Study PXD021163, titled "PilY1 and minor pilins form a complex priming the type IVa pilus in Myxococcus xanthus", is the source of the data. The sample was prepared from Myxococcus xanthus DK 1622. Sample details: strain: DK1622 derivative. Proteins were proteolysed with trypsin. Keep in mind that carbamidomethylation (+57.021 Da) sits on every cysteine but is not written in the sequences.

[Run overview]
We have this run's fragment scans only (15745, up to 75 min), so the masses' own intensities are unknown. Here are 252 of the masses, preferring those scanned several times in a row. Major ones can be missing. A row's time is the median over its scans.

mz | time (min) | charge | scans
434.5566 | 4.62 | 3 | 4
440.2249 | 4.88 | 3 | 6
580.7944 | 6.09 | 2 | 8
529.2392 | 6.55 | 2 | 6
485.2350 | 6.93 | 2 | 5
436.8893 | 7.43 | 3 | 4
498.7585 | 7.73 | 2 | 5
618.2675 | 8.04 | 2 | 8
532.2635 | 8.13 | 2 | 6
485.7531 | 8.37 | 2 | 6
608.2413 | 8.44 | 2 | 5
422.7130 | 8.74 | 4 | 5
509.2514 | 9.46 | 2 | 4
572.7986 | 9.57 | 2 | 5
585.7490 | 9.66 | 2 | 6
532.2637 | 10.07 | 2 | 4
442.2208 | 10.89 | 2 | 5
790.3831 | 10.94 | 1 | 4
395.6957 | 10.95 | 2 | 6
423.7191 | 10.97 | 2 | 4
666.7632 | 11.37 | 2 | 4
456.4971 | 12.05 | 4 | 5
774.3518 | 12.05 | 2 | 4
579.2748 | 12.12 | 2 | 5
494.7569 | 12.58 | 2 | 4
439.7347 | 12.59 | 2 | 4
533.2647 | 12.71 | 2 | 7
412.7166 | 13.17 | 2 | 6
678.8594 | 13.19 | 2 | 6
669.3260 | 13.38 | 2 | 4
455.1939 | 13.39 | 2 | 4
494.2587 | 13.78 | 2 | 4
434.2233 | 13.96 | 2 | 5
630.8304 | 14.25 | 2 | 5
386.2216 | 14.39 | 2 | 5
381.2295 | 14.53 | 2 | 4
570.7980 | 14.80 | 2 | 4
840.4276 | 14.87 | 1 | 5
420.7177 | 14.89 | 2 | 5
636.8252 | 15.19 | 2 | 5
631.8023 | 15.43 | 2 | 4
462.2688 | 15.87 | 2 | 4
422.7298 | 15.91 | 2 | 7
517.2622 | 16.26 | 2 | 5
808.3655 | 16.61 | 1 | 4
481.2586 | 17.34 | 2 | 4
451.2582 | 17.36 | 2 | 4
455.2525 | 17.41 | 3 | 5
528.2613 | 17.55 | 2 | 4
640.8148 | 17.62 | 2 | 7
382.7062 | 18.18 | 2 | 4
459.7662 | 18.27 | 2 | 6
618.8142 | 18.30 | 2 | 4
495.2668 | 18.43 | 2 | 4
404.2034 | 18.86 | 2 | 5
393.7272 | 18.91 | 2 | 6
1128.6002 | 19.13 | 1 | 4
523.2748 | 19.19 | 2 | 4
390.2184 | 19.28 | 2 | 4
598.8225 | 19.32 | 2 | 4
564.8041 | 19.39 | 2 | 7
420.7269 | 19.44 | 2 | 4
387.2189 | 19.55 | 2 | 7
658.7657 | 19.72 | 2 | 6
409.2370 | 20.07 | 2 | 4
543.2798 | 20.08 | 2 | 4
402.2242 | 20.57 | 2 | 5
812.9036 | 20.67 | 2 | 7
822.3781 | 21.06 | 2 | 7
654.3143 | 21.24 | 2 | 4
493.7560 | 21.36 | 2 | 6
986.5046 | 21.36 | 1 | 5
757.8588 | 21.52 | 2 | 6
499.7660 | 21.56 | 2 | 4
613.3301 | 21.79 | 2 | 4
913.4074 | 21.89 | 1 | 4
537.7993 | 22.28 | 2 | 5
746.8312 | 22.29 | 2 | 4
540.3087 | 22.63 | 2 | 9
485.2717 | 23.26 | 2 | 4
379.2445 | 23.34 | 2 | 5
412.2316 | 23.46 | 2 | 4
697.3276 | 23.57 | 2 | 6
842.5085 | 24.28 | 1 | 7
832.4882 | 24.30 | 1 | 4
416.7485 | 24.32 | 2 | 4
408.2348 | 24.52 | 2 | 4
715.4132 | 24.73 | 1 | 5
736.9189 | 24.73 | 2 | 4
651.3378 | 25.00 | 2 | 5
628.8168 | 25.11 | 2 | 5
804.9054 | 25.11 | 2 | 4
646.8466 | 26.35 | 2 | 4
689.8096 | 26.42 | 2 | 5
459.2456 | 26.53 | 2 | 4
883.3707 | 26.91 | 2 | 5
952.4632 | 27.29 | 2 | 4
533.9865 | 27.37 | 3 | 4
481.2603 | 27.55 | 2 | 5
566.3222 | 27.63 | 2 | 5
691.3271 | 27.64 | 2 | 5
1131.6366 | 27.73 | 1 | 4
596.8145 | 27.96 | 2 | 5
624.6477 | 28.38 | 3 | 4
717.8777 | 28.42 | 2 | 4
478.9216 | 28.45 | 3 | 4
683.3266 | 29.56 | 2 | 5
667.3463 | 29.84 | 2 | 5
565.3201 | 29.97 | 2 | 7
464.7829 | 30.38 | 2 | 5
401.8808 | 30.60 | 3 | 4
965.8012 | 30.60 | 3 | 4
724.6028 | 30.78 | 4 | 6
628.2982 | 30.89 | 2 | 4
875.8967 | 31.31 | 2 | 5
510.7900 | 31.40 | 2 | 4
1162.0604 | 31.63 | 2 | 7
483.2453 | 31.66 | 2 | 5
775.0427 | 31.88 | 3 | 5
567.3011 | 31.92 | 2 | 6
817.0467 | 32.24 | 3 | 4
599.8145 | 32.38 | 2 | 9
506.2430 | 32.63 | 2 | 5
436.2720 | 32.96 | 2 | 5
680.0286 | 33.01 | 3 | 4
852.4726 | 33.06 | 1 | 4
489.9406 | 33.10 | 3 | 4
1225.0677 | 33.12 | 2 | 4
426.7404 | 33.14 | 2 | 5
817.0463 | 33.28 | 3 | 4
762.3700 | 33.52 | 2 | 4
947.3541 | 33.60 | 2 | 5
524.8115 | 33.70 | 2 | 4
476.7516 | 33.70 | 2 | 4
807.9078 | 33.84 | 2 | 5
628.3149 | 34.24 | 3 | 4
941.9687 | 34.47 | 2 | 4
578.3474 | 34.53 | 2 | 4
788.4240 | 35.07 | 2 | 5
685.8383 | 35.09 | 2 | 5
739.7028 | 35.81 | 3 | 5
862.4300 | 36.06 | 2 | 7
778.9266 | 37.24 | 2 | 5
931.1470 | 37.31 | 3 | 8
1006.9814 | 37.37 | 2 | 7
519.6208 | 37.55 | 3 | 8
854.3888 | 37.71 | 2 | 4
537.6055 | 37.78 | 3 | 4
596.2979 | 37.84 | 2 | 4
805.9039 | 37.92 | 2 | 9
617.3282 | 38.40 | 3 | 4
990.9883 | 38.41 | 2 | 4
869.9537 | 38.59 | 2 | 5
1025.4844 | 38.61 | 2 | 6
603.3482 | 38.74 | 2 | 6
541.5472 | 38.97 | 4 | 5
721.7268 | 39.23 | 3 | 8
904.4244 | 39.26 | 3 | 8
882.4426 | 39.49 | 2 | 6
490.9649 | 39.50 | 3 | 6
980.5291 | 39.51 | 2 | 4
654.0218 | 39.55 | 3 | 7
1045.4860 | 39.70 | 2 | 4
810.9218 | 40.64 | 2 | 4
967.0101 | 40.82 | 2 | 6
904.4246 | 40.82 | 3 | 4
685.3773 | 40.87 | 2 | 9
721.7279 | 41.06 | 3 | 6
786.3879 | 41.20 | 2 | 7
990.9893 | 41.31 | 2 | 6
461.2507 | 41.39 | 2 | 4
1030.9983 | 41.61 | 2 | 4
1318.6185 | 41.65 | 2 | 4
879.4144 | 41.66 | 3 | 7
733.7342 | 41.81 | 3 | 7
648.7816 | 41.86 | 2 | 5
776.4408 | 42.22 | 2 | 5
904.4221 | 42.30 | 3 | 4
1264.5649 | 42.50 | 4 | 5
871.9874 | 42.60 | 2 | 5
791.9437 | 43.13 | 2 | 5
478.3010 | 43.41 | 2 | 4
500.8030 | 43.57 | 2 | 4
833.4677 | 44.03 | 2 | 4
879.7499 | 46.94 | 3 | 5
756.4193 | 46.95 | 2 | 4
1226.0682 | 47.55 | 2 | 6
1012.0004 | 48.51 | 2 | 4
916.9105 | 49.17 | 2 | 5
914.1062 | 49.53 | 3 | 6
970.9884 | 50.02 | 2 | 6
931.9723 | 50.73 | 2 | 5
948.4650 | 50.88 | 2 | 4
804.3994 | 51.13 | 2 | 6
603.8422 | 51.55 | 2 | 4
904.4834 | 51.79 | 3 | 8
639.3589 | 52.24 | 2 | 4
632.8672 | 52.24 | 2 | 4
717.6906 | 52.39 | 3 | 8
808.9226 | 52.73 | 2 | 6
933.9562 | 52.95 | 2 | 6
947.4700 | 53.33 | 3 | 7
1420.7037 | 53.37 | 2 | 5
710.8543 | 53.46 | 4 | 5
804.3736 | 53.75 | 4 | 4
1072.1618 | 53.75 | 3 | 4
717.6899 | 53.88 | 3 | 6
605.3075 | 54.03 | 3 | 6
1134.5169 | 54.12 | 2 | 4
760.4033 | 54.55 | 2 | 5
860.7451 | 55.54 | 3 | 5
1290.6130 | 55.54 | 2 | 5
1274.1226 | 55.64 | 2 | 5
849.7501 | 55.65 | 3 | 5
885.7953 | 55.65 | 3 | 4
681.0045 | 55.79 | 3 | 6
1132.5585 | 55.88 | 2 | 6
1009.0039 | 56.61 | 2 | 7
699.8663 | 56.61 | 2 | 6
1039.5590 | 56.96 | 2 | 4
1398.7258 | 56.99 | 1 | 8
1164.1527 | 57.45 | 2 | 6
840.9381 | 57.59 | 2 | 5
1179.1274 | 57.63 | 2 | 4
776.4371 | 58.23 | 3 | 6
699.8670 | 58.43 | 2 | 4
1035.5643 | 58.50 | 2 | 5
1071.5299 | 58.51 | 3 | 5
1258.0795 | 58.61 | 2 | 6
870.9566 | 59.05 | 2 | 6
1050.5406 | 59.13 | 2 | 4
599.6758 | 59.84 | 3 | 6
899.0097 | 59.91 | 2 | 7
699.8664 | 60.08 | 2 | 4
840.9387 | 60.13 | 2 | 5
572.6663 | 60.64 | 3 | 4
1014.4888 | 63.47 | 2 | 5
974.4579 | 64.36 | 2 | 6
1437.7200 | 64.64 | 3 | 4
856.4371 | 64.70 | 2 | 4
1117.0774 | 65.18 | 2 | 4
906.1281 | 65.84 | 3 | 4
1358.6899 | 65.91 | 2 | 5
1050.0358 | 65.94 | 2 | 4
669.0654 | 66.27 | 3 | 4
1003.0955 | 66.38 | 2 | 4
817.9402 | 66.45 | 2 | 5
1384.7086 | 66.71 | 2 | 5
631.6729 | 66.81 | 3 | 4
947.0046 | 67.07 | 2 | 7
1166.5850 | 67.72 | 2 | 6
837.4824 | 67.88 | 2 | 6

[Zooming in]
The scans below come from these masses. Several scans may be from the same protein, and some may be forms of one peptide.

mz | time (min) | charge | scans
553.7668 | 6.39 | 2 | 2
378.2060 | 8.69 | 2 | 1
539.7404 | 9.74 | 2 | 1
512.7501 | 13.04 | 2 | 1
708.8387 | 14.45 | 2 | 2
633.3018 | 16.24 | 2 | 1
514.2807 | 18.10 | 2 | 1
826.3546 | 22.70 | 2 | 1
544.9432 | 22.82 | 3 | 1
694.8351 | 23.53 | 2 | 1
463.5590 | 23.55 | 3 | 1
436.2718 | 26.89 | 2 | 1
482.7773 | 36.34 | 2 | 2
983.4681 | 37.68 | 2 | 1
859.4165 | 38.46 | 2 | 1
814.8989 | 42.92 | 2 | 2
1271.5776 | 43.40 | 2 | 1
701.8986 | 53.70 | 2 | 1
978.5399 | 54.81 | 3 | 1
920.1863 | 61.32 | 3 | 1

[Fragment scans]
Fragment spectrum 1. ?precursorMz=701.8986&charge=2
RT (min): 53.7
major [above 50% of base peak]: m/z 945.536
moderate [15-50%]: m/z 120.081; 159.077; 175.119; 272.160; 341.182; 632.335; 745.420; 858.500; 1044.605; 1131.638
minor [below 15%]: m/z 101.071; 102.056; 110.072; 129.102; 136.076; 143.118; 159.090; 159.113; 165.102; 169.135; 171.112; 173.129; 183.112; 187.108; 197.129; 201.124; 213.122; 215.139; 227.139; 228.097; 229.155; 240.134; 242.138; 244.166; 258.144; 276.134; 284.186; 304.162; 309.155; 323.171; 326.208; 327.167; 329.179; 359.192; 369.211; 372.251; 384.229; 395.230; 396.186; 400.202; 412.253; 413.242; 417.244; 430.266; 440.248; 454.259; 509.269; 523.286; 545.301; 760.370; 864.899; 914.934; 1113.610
Call: TGLSVSLLSQIER, probability 99%
From: DNA-binding response regulator (MXAN_5592, Q1D0U2)
Ion assignments: y1+ = 175.119, y2+ = 304.162, y3+ = 417.244, y5+ = 632.335, y6+ = 745.420, y8+ = 945.536, y9+ = 1044.605, y10+ = 1131.638, b2+ = 159.077, b3+ = 272.160, b4+ = 359.192, b9+ = 858.500, b4-H2O+ = 341.182, b5-H2O+ = 440.248, a3+ = 244.166, int. GL-CO = 143.118, int. SV-CO = 159.113, int. GL = 171.112, int. LS-CO = 173.129, int. LS-H2O = 183.112, int. SV = 187.108, int. LS = 201.124, int. GLS-H2O = 240.134, int. GLS = 258.144, int. LSQ = 329.179, imm Q = 101.071, imm E = 102.056

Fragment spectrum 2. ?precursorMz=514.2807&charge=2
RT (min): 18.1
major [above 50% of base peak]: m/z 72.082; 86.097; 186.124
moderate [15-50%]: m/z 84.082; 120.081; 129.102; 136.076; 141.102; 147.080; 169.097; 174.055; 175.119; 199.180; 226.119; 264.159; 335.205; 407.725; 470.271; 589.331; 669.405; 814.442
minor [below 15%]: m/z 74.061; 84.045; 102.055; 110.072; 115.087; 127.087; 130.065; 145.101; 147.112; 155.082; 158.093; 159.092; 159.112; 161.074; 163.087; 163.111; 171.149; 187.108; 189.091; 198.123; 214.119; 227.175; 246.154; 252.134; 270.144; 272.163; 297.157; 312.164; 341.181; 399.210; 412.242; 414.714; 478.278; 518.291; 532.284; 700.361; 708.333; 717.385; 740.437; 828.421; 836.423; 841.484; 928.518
Call: NVPQALTER, probability 90%
From: Peptidase, M16B family member (MXAN_7497, Q1CVH3)
Ion assignments: y1+ = 175.119, y4+ = 518.291, y5+ = 589.331, y6+ = 717.385, y7+ = 814.442, y7++ = 407.725, b2+ = 214.119, y1-NH3+ = 158.093, y6-NH3+ = 700.361, y7-NH3++ = 399.210, a2+ = 186.124, int. PQ-CO = 198.123, int. PQ = 226.119, int. PQA = 297.157, imm V = 72.082, imm T = 74.061, imm E-H2O = 84.045, imm L/I = 86.097, imm E = 102.055

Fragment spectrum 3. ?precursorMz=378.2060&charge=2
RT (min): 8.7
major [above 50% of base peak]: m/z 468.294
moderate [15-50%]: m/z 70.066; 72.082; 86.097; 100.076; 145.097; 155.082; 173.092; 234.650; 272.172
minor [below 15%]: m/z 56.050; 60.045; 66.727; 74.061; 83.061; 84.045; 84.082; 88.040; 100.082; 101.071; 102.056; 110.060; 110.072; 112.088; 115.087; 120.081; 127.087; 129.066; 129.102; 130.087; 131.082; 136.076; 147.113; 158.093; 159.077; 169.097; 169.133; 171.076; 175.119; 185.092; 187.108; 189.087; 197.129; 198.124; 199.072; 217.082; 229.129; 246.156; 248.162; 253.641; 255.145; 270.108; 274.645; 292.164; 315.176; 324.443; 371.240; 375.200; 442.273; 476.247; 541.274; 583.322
Call: ATDPVPR, probability 99%
From: GlsB/YeaQ/YmgE family stress response membrane protein (MXAN_5947, Q1CZT9)
Ion assignments: y1+ = 175.119, y2+ = 272.172, y3+ = 371.240, y4+ = 468.294, y4++ = 234.650, y5+ = 583.322, y5++ = 292.164, b2+ = 173.092, y1-NH3+ = 158.093, y2-NH3+ = 255.145, b2-H2O+ = 155.082, b3-H2O+ = 270.108, a2+ = 145.097, int. PV-CO = 169.133, int. TD-CO = 189.087, int. PV = 197.129, int. TD-H2O = 199.072, int. TD = 217.082, imm P = 70.066, imm V = 72.082, imm T = 74.061, imm D = 88.040, imm R-NH3 = 112.088

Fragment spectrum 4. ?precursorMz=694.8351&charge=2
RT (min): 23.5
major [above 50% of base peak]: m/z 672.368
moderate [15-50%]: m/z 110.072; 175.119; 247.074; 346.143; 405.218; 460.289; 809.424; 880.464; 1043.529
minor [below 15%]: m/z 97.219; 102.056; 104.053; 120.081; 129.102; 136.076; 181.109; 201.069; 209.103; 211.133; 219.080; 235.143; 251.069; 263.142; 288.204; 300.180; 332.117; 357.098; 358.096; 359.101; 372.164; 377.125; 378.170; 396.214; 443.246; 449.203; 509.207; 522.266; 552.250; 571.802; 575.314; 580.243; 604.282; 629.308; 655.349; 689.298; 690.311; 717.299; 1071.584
Call: MDVYAHPDATLR, probability 99%
From: Serine protease (MXAN_6352, Q1CYP7)
Ion assignments: y1+ = 175.119, y2+ = 288.204, y4+ = 460.289, y5+ = 575.314, y6+ = 672.368, y7+ = 809.424, y7++ = 405.218, y8+ = 880.464, y9+ = 1043.529, y9++ = 522.266, y10++ = 571.802, y11++ = 629.308, b2+ = 247.074, b3+ = 346.143, b4+ = 509.207, b5+ = 580.243, b6+ = 717.299, y6-NH3+ = 655.349, y7-H2O++ = 396.214, a2+ = 219.080, a5+ = 552.250, int. AH-CO = 181.109, int. AH = 209.103, int. YAH = 372.164, int. DVYA = 449.203, imm M = 104.053, imm H = 110.072, imm Y = 136.076

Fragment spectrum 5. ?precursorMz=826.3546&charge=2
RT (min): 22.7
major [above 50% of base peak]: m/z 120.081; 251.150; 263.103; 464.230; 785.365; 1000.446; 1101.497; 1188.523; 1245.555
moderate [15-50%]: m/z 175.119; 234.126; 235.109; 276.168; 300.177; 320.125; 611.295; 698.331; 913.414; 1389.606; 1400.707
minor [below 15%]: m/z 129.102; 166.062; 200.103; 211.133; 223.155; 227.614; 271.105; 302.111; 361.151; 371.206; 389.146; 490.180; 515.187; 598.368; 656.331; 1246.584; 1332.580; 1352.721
Call: FDGSGSTSQSSFGMTR, probability 99%
From: Uncharacterized protein (MXAN_1365, Q1DCK1)
Ion assignments: y1+ = 175.119, y2+ = 276.168, y4+ = 464.230, y5+ = 611.295, y6+ = 698.331, y7+ = 785.365, y8+ = 913.414, y9+ = 1000.446, y10+ = 1101.497, y11+ = 1188.523, y12+ = 1245.555, y13+ = 1332.580, y14+ = 1389.606, b2+ = 263.103, b3+ = 320.125, b3-H2O+ = 302.111, b4-H2O+ = 389.146, a2+ = 235.109, imm F = 120.081

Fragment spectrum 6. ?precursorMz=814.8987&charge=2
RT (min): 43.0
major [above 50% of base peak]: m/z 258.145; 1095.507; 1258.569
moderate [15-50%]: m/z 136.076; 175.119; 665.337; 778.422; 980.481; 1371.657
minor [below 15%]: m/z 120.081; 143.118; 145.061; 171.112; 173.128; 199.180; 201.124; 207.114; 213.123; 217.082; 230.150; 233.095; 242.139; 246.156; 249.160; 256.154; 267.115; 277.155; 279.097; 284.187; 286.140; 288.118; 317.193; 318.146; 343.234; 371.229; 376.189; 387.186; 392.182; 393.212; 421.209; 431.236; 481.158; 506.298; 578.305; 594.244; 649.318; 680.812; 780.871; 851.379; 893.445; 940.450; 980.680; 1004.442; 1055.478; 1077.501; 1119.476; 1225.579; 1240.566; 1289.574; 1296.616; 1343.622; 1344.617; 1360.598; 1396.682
Call: SGIIYDSDISFNAAR, probability 99%
From: Peptidase M10 metallopeptidase domain-containing protein (MXAN_2677, Q1D8X9)
Ion assignments: y1+ = 175.119, y2+ = 246.156, y3+ = 317.193, y4+ = 431.236, y5+ = 578.305, y6+ = 665.337, y7+ = 778.422, y8+ = 893.445, y9+ = 980.481, y10+ = 1095.507, y11+ = 1258.569, y12+ = 1371.657, b2+ = 145.061, b3+ = 258.145, b4+ = 371.229, b6+ = 649.318, b8+ = 851.379, y10-H2O+ = 1077.501, y11-H2O+ = 1240.566, a3+ = 230.150, a4+ = 343.234, int. GI-CO = 143.118, int. GI = 171.112, int. IS-CO = 173.128, int. IS = 201.124, int. IY-CO = 249.160, int. IY = 277.155, int. YD = 279.097, int. IYD = 392.182, int. YDSD = 481.158, imm F = 120.081, imm Y = 136.076

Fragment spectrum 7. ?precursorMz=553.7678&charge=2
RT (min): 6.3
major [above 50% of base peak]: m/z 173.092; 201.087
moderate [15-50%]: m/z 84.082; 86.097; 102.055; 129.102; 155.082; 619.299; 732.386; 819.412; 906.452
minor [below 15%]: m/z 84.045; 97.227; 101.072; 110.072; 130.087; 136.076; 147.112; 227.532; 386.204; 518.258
Call: AESSLTDQQK, probability 99%
From: Cytochrome c7-like domain-containing protein (MXAN_3023, Q1D7Z1)
Ion assignments: y1+ = 147.112, y4+ = 518.258, y5+ = 619.299, y6+ = 732.386, y7+ = 819.412, y8+ = 906.452, b2+ = 201.087, y1-H2O+ = 129.102, y1-NH3+ = 130.087, y3-NH3+ = 386.204, a2+ = 173.092, imm E-H2O = 84.045, imm K-NH3 = 84.082, imm L/I = 86.097, imm Q = 101.072, imm E = 102.055

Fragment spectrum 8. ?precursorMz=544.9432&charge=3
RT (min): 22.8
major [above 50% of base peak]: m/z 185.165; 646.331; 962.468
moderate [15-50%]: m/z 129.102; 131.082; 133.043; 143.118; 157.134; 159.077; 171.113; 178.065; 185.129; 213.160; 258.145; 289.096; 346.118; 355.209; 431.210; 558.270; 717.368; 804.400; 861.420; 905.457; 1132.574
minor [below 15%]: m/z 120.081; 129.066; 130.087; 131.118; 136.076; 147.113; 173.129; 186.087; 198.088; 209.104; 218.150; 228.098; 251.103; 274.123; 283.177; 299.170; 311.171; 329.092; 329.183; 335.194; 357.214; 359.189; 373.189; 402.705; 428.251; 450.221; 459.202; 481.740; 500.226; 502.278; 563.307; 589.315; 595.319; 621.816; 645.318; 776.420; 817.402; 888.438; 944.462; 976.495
Call: VLCQGITGSAGSFHAK, probability 99%
From: Succinate--CoA ligase [ADP-forming] subunit alpha (sucD, Q1D6I8)
Ion assignments: y1+ = 147.113, y2+ = 218.150, y3+ = 355.209, y4+ = 502.278, y5+ = 589.315, y6+ = 646.331, y7+ = 717.368, y7++ = 359.189, y8+ = 804.400, y8++ = 402.705, y9+ = 861.420, y9++ = 431.210, y10+ = 962.468, y10++ = 481.740, y12+ = 1132.574, b2+ = 213.160, b3+ = 373.189, b5+ = 558.270, y1-H2O+ = 129.102, y1-NH3+ = 130.087, y10-H2O+ = 944.462, y13-H2O++ = 621.816, a2+ = 185.165, int. AG = 129.066, int. TG-CO = 131.082, int. GI-CO = 143.118, int. TG = 159.077, int. GI = 171.113, int. QG = 186.087, int. HA = 209.104, int. LC = 274.123, int. CQ = 289.096, int. QGI = 299.170, int. GITG = 329.183, int. CQG = 346.118, int. LCQG = 459.202, imm F = 120.081, imm C(cam) = 133.043

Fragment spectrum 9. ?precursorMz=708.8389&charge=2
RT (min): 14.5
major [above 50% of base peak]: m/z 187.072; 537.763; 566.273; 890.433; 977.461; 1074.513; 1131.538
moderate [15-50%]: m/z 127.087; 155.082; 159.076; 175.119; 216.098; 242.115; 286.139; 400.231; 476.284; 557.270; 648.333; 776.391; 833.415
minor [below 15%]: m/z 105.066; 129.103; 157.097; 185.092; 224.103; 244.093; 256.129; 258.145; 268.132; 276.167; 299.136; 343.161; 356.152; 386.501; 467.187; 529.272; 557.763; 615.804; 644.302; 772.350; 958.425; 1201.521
Call: DAVGPSGGQGDSLTR, probability 99%
From: Uncharacterized protein (MXAN_1365, Q1DCK1)
Ion assignments: y1+ = 175.119, y2+ = 276.167, y4+ = 476.284, y6+ = 648.333, y7+ = 776.391, y8+ = 833.415, y9+ = 890.433, y10+ = 977.461, y11+ = 1074.513, y11++ = 537.763, y12+ = 1131.538, y12++ = 566.273, y13++ = 615.804, b2+ = 187.072, b3+ = 286.139, b4+ = 343.161, y12-H2O++ = 557.270, y12-NH3++ = 557.763, b3-H2O+ = 268.132, a2+ = 159.076, a3+ = 258.145, int. GP-CO = 127.087, int. VG-CO = 129.103, int. GP = 155.082, int. VG = 157.097, int. PS = 185.092, int. GPS-H2O = 224.103, int. GPS = 242.115, int. GPSG = 299.136

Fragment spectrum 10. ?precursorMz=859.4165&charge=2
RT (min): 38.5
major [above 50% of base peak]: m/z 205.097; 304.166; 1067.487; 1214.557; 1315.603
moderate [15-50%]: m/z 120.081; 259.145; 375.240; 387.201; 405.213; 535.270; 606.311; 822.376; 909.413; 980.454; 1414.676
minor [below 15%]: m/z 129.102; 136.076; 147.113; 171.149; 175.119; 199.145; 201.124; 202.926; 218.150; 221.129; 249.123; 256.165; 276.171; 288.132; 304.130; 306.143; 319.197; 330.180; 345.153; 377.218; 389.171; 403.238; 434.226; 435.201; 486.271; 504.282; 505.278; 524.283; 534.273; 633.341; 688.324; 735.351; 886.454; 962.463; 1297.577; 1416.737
Call: FGVVTFSASSEATDTAK, probability 99%
From: Uncharacterized protein (MXAN_1365, Q1DCK1)
Ion assignments: y1+ = 147.113, y2+ = 218.150, y3+ = 319.197, y4+ = 434.226, y5+ = 535.270, y6+ = 606.311, y7+ = 735.351, y8+ = 822.376, y9+ = 909.413, y10+ = 980.454, y11+ = 1067.487, y12+ = 1214.557, y13+ = 1315.603, y14+ = 1414.676, b2+ = 205.097, b3+ = 304.166, b4+ = 403.238, b5+ = 504.282, y1-H2O+ = 129.102, y2-NH3+ = 201.124, y13-H2O+ = 1297.577, b5-H2O+ = 486.271, b6-H2O+ = 633.341, a3+ = 276.171, a4+ = 375.240, int. VV-CO = 171.149, int. VV = 199.145, int. TF-CO = 221.129, int. TF = 249.123, int. GVV = 256.165, int. FSA-H2O = 288.132, int. FSA = 306.143, imm F = 120.081

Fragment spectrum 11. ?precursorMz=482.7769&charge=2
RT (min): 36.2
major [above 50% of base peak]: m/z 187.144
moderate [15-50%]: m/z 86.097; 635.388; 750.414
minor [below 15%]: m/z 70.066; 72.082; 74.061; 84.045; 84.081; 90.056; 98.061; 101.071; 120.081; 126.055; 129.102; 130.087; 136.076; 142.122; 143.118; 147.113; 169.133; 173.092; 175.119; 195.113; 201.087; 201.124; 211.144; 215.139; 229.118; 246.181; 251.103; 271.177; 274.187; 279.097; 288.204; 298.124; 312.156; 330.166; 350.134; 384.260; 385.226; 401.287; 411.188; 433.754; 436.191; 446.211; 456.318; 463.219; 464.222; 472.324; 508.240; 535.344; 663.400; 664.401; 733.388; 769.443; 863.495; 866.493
Call: TLDYAIIR, probability 99%
From: Serine protease (MXAN_6352, Q1CYP7)
Ion assignments: y1+ = 175.119, y2+ = 288.204, y3+ = 401.287, y4+ = 472.324, y5+ = 635.388, y6+ = 750.414, y7+ = 863.495, b2+ = 215.139, b3+ = 330.166, y2-NH3+ = 271.177, y3-NH3+ = 384.260, y6-NH3+ = 733.388, b3-H2O+ = 312.156, a1+ = 74.061, a2+ = 187.144, int. LD-CO = 201.124, int. LD = 229.118, int. DY-CO = 251.103, int. DY = 279.097, int. DYA = 350.134, int. LDYA = 463.219, imm L/I = 86.097, imm Y = 136.076

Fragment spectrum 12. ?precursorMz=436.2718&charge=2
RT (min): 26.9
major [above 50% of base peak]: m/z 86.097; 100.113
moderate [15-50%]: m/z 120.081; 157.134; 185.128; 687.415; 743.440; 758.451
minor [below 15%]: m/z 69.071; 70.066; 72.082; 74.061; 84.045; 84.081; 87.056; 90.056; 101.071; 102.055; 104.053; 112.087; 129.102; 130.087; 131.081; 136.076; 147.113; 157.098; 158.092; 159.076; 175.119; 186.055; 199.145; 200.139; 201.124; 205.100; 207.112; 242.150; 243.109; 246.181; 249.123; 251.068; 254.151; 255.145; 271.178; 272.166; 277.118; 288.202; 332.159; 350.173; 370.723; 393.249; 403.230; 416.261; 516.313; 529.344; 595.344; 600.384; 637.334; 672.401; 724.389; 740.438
Call: IASALQLR, probability 99%
From: DNA-binding response regulator (MXAN_5592, Q1D0U2)
Ion assignments: y1+ = 175.119, y2+ = 288.202, y3+ = 416.261, y4+ = 529.344, y5+ = 600.384, y6+ = 687.415, y7+ = 758.451, b2+ = 185.128, y1-NH3+ = 158.092, y2-NH3+ = 271.178, y7-H2O+ = 740.438, y7-H2O++ = 370.723, b3-H2O+ = 254.151, a2+ = 157.134, int. AS-CO = 131.081, int. AS = 159.076, int. LQ = 242.150, imm Q-NH3 = 84.045, imm L/I = 86.097, imm Q = 101.071, imm R-NH3 = 112.087

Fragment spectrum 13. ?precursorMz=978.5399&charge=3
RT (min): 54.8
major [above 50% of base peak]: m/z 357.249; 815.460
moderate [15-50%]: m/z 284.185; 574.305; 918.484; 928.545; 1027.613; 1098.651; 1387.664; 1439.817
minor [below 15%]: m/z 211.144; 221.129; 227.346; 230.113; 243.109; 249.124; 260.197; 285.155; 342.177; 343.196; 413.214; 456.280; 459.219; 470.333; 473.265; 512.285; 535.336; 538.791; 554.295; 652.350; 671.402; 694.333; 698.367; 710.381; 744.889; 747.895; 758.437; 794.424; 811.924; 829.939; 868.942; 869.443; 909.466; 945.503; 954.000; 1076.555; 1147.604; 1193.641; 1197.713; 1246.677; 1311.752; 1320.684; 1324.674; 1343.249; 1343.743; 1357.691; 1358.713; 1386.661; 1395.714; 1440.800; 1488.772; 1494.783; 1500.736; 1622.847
Call: FTPAPIRPGNAAMAVGANVAVIGSGSGIPLK, probability 99%
From: Serine protease (MXAN_6352, Q1CYP7)
Ion assignments: y2+ = 260.197, y3+ = 357.249, y4+ = 470.333, y7+ = 671.402, y8+ = 758.437, y9+ = 815.460, y10+ = 928.545, y11+ = 1027.613, y12+ = 1098.651, y13+ = 1197.713, y14+ = 1311.752, y16+ = 1439.817, y29++ = 1343.249, b2+ = 249.124, b12+ = 1193.641, b13+ = 1324.674, b14+ = 1395.714, b14++ = 698.367, b15+ = 1494.783, b15++ = 747.895, b17+ = 1622.847, b17++ = 811.924, b18++ = 868.942, b19++ = 918.484, b20++ = 954.000, b19-H2O++ = 909.466, a2+ = 221.129, int. PI = 211.144, int. GNA = 243.109, int. ANV = 285.155, int. VGAN = 342.177, int. PAPIR = 535.336, b18++ M+1 = 869.443, y29++ M+1 = 1343.743

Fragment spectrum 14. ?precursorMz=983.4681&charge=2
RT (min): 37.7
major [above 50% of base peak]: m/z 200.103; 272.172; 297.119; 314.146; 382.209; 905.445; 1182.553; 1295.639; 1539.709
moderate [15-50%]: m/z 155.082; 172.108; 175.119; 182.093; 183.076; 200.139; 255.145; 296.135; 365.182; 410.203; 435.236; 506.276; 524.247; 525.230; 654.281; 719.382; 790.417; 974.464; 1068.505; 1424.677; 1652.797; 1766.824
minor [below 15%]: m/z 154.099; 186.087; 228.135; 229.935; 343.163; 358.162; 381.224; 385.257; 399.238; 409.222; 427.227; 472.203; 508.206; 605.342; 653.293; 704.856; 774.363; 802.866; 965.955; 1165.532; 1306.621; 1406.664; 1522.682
Call: QANIDELNYDANVAYPR, probability 99%
From: Uncharacterized protein (MXAN_1365, Q1DCK1)
Ion assignments: y1+ = 175.119, y2+ = 272.172, y3+ = 435.236, y4+ = 506.276, y5+ = 605.342, y6+ = 719.382, y7+ = 790.417, y8+ = 905.445, y9+ = 1068.505, y10+ = 1182.553, y11+ = 1295.639, y12+ = 1424.677, y13+ = 1539.709, y14+ = 1652.797, y15+ = 1766.824, b2+ = 200.103, b3+ = 314.146, b4+ = 427.227, y2-NH3+ = 255.145, y10-NH3+ = 1165.532, y12-H2O+ = 1406.664, y13-NH3+ = 1522.682, b2-H2O+ = 182.093, b2-NH3+ = 183.076, b3-H2O+ = 296.135, b3-NH3+ = 297.119, b4-H2O+ = 409.222, b4-NH3+ = 410.203, b5-H2O+ = 524.247, b5-NH3+ = 525.230, b6-H2O+ = 653.293, b6-NH3+ = 654.281, a2+ = 172.108, a4+ = 399.238, precursor-H2O++ = 974.464, int. AN = 186.087, int. NI-CO = 200.139, int. NI = 228.135, int. NID = 343.163, int. IDE = 358.162, int. NIDE = 472.203

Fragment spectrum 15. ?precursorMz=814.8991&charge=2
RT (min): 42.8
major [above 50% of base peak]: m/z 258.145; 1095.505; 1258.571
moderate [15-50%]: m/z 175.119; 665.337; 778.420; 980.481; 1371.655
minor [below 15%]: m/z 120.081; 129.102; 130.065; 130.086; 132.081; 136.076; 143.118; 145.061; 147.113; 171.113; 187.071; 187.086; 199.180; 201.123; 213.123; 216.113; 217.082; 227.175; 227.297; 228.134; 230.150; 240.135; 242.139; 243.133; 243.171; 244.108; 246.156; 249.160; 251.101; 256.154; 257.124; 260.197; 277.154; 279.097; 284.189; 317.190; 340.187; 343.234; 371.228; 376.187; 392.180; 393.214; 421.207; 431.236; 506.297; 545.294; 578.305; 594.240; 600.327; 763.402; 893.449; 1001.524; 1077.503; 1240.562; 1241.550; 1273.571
The same precursor as scan 6 and at about the same time. The peaks in common include scan 6's y5+, y6+, y7+, y8+, y9+, y10+, y11+ and y12+.
Call: SGIIYDSDISFNAAR, probability 99%
From: Peptidase M10 metallopeptidase domain-containing protein (MXAN_2677, Q1D8X9)
Ion assignments: y1+ = 175.119, y2+ = 246.156, y3+ = 317.190, y4+ = 431.236, y5+ = 578.305, y6+ = 665.337, y7+ = 778.420, y8+ = 893.449, y9+ = 980.481, y10+ = 1095.505, y11+ = 1258.571, y12+ = 1371.655, b2+ = 145.061, b3+ = 258.145, b4+ = 371.228, y10-H2O+ = 1077.503, y11-H2O+ = 1240.562, y11-NH3+ = 1241.550, b3-H2O+ = 240.135, a3+ = 230.150, a4+ = 343.234, int. GI-CO = 143.118, int. GI = 171.113, int. II-CO = 199.180, int. IS = 201.123, int. II = 227.175, int. IY-CO = 249.160, int. YD-CO = 251.101, int. NAA = 257.124, int. IY = 277.154, int. YD = 279.097, int. IYD = 392.180, imm F = 120.081, imm Y = 136.076

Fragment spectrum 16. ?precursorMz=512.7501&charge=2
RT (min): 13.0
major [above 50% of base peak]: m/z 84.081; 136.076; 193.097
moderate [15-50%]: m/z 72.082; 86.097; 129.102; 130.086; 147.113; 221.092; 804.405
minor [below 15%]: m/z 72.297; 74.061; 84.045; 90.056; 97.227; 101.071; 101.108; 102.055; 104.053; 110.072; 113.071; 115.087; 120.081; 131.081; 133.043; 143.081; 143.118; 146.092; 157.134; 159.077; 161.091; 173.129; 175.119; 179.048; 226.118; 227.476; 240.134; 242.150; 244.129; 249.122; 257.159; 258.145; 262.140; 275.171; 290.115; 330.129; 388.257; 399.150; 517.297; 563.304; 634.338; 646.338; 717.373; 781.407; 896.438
Call: GYSAEELQK, probability 99%
From: Peptidase, M16B family member (MXAN_7497, Q1CVH3)
Ion assignments: y1+ = 147.113, y2+ = 275.171, y3+ = 388.257, y4+ = 517.297, y5+ = 646.338, y6+ = 717.373, y7+ = 804.405, b2+ = 221.092, y1-H2O+ = 129.102, y1-NH3+ = 130.086, y2-H2O+ = 257.159, y2-NH3+ = 258.145, b3-H2O+ = 290.115, a2+ = 193.097, int. SA-CO = 131.081, int. SA = 159.077, int. LQ = 242.150, int. AEE = 330.129, imm E-H2O = 84.045, imm K-NH3 = 84.081, imm L/I = 86.097, imm Q = 101.071, imm K = 101.108, imm E = 102.055, imm Y = 136.076
Likely interfering peptide: KDFATSIDK/2 at m/z 512.77, with b2+ = 244.129, y2+ = 262.140, y5+ = 563.304, y6+ = 634.338, y7+ = 781.407, y8+ = 896.438

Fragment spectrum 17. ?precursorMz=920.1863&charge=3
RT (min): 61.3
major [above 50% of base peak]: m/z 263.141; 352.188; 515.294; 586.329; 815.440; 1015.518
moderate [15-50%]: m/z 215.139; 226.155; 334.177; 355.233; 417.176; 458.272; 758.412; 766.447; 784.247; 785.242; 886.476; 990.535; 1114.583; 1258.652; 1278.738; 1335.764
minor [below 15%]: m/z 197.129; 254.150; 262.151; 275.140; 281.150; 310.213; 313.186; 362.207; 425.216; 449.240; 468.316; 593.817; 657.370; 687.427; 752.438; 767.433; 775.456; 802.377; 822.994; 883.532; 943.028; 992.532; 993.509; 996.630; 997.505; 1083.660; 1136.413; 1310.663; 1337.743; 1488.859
Call: TLFSLSPKPPPIGPVLVEAGTAAGPVSR, probability 99%
From: Uncharacterized protein (MXAN_1365, Q1DCK1)
Ion assignments: y2+ = 262.151, y4+ = 458.272, y5+ = 515.294, y6+ = 586.329, y7+ = 657.370, y8+ = 758.412, y9+ = 815.440, y10+ = 886.476, y11+ = 1015.518, y12+ = 1114.583, y20++ = 943.028, b2+ = 215.139, b3+ = 362.207, b4+ = 449.240, b12+ = 1278.738, b13+ = 1335.764, b15++ = 766.447, b16++ = 822.994, y11-H2O+ = 997.505, b2-H2O+ = 197.129, int. PK = 226.155, int. GPV = 254.150, int. PVL = 310.213, int. SPK = 313.186

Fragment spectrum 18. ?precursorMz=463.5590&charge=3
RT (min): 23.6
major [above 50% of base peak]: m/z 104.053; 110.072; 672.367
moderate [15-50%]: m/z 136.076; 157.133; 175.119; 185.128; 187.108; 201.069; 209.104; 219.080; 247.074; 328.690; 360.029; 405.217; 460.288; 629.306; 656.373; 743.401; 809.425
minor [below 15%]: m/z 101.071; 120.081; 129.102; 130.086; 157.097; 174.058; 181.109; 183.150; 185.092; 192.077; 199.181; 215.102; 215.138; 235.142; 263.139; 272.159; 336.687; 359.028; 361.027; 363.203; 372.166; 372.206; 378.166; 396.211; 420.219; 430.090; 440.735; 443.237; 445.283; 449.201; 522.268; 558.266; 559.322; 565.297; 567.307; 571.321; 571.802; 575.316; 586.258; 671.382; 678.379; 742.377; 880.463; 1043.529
Same neutral mass as scan 4, at another charge and at about the same time. The peaks in common include that scan's y5+, y6+, y7+, y7++, y8+, y9+, y9++ and y10++.
Call: MDVYAHPDATLR, probability 99%
From: Serine protease (MXAN_6352, Q1CYP7)
Ion assignments: y1+ = 175.119, y4+ = 460.288, y5+ = 575.316, y6+ = 672.367, y6++ = 336.687, y7+ = 809.425, y7++ = 405.217, y8+ = 880.463, y8++ = 440.735, y9+ = 1043.529, y9++ = 522.268, y10++ = 571.802, b2+ = 247.074, y7-H2O++ = 396.211, a2+ = 219.080, int. AH-CO = 181.109, int. DV-CO = 187.108, int. AH = 209.104, int. DV = 215.102, int. TL = 215.138, int. VY-CO = 235.142, int. VY = 263.139, int. YAH = 372.166, int. DVY = 378.166, int. DVYA = 449.201, imm M = 104.053, imm H = 110.072, imm Y = 136.076

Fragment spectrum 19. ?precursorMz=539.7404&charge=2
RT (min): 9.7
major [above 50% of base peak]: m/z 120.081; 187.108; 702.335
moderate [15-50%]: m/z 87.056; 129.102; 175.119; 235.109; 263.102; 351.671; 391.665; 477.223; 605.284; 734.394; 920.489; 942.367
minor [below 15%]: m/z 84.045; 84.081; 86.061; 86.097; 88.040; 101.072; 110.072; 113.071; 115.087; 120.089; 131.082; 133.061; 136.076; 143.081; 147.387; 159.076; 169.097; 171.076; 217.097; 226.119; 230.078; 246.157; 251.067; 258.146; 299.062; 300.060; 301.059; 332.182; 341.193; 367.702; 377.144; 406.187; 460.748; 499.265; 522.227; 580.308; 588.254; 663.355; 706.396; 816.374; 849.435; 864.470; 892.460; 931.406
Call: FDNPQACAR, probability 99%
From: Uncharacterized protein (MXAN_1365, Q1DCK1)
Ion assignments: y1+ = 175.119, y2+ = 246.157, y3+ = 406.187, y4+ = 477.223, y5+ = 605.284, y6+ = 702.335, y6++ = 351.671, y7+ = 816.374, y8+ = 931.406, b2+ = 263.102, b3+ = 377.144, y5-NH3+ = 588.254, a2+ = 235.109, int. PQ = 226.119, int. DN = 230.078, imm Q-NH3 = 84.045, imm N = 87.056, imm D = 88.040, imm Q = 101.072, imm F = 120.081

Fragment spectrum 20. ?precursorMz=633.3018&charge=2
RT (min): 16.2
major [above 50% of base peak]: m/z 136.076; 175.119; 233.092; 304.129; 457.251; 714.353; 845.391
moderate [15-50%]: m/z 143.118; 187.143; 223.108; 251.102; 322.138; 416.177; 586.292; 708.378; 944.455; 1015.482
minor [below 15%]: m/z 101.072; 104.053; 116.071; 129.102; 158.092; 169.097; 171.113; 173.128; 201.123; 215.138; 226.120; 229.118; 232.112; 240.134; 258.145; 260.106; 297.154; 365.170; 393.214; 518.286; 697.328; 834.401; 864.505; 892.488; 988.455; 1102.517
Call: YSAVMQEPGQR, probability 99%
From: Uncharacterized protein (MXAN_1365, Q1DCK1)
Ion assignments: y1+ = 175.119, y4+ = 457.251, y5+ = 586.292, y6+ = 714.353, y7+ = 845.391, y8+ = 944.455, y9+ = 1015.482, y10+ = 1102.517, b2+ = 251.102, b3+ = 322.138, y1-NH3+ = 158.092, y6-NH3+ = 697.328, b2-H2O+ = 233.092, b3-H2O+ = 304.129, a2+ = 223.108, int. AV-CO = 143.118, int. AV = 171.113, int. MQ-CO = 232.112, int. SAV-H2O = 240.134, int. SAV = 258.145, int. MQ = 260.106, imm Q = 101.072, imm M = 104.053, imm Y = 136.076

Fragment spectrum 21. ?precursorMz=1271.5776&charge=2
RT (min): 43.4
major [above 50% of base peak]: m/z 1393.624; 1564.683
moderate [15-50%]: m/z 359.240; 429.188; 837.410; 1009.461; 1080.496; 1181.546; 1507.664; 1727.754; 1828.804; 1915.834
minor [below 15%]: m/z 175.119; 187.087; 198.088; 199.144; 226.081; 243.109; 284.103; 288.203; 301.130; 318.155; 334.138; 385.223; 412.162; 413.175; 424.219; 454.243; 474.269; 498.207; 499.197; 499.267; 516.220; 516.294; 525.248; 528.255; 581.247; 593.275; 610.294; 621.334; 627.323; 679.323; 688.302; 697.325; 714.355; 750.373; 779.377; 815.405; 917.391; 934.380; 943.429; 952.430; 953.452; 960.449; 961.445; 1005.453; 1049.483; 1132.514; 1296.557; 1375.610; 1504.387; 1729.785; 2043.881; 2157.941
Call: VVWNQSTYGNPDTAGDSEFDAIR, probability 99%
From: Peptidase M10 metallopeptidase domain-containing protein (MXAN_2677, Q1D8X9)
Ion assignments: y1+ = 175.119, y2+ = 288.203, y3+ = 359.240, y4+ = 474.269, y5+ = 621.334, y6+ = 750.373, y7+ = 837.410, y8+ = 952.430, y9+ = 1009.461, y10+ = 1080.496, y11+ = 1181.546, y12+ = 1296.557, y13+ = 1393.624, y13++ = 697.325, y14+ = 1507.664, y15+ = 1564.683, y16+ = 1727.754, y17+ = 1828.804, y18+ = 1915.834, y19+ = 2043.881, y20+ = 2157.941, b2+ = 199.144, b3+ = 385.223, b4+ = 499.267, b5+ = 627.323, b6+ = 714.355, b7+ = 815.405, y13-H2O+ = 1375.610, y13-H2O++ = 688.302, b5-NH3+ = 610.294, b8-H2O+ = 960.449, b8-NH3+ = 961.445, b10-NH3+ = 1132.514, int. NQ = 243.109, int. WN = 301.130, int. FDA = 334.138, int. WNQ = 429.188, int. WNQS = 516.220, int. VWNQ = 528.255

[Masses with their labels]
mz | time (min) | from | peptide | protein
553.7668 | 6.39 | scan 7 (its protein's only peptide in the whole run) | AESSLTDQQK | Cytochrome c7-like domain-containing protein (Q1D7Z1) (rests on one peptide)
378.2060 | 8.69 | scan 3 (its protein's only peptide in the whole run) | ATDPVPR | GlsB/YeaQ/YmgE family stress response membrane protein (Q1CZT9) (rests on one peptide)
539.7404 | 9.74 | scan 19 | FDNPQACAR | Uncharacterized protein (Q1DCK1)
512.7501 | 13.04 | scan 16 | GYSAEELQK | Peptidase, M16B family member (Q1CVH3)
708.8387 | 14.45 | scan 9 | DAVGPSGGQGDSLTR | Uncharacterized protein (Q1DCK1)
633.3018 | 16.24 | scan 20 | YSAVMQEPGQR | Uncharacterized protein (Q1DCK1)
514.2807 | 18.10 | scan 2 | NVPQALTER | Peptidase, M16B family member (Q1CVH3)
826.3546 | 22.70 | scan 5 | FDGSGSTSQSSFGMTR | Uncharacterized protein (Q1DCK1)
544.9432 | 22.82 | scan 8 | VLCQGITGSAGSFHAK | sucD
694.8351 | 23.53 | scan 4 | MDVYAHPDATLR | Serine protease (Q1CYP7)
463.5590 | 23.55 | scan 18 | MDVYAHPDATLR | Serine protease (Q1CYP7)
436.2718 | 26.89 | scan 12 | IASALQLR | DNA-binding response regulator (Q1D0U2)
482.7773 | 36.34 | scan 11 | TLDYAIIR | Serine protease (Q1CYP7)
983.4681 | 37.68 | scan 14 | QANIDELNYDANVAYPR | Uncharacterized protein (Q1DCK1)
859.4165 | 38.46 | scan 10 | FGVVTFSASSEATDTAK | Uncharacterized protein (Q1DCK1)
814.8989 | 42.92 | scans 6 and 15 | SGIIYDSDISFNAAR | Peptidase M10 metallopeptidase domain-containing protein (Q1D8X9)
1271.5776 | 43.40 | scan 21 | VVWNQSTYGNPDTAGDSEFDAIR | Peptidase M10 metallopeptidase domain-containing protein (Q1D8X9)
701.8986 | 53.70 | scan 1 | TGLSVSLLSQIER | DNA-binding response regulator (Q1D0U2)
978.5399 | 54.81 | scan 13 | FTPAPIRPGNAAMAVGANVAVIGSGSGIPLK | Serine protease (Q1CYP7)
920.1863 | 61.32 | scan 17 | TLFSLSPKPPPIGPVLVEAGTAAGPVSR | Uncharacterized protein (Q1DCK1)

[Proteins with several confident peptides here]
- Scans 1 and 12: 2 peptides of DNA-binding response regulator (MXAN_5592, Q1D0U2). These scans cover residues 182-194 and 207-214 of its 222 residues.
- Scans 2 and 16: 2 peptides of Peptidase, M16B family member (MXAN_7497, Q1CVH3). These scans cover residues 127-135 and 856-864 of its 953 residues.
- Scans 4, 11, 13 and 18: 3 peptides of Serine protease (MXAN_6352, Q1CYP7). These scans cover residues 51-62, 180-187 and 196-226 of its 545 residues.
- Scans 5, 9, 10, 14, 17, 19 and 20: 7 peptides of Uncharacterized protein (MXAN_1365, Q1DCK1). These scans cover residues 98-114, 135-150, 241-257, 933-960, 1094-1108, 1149-1157 and 1445-1455 of its 1494 residues.
- Scans 6, 15 and 21: 2 peptides of Peptidase M10 metallopeptidase domain-containing protein (MXAN_2677, Q1D8X9). These scans cover residues 41-63 and 152-166 of its 295 residues.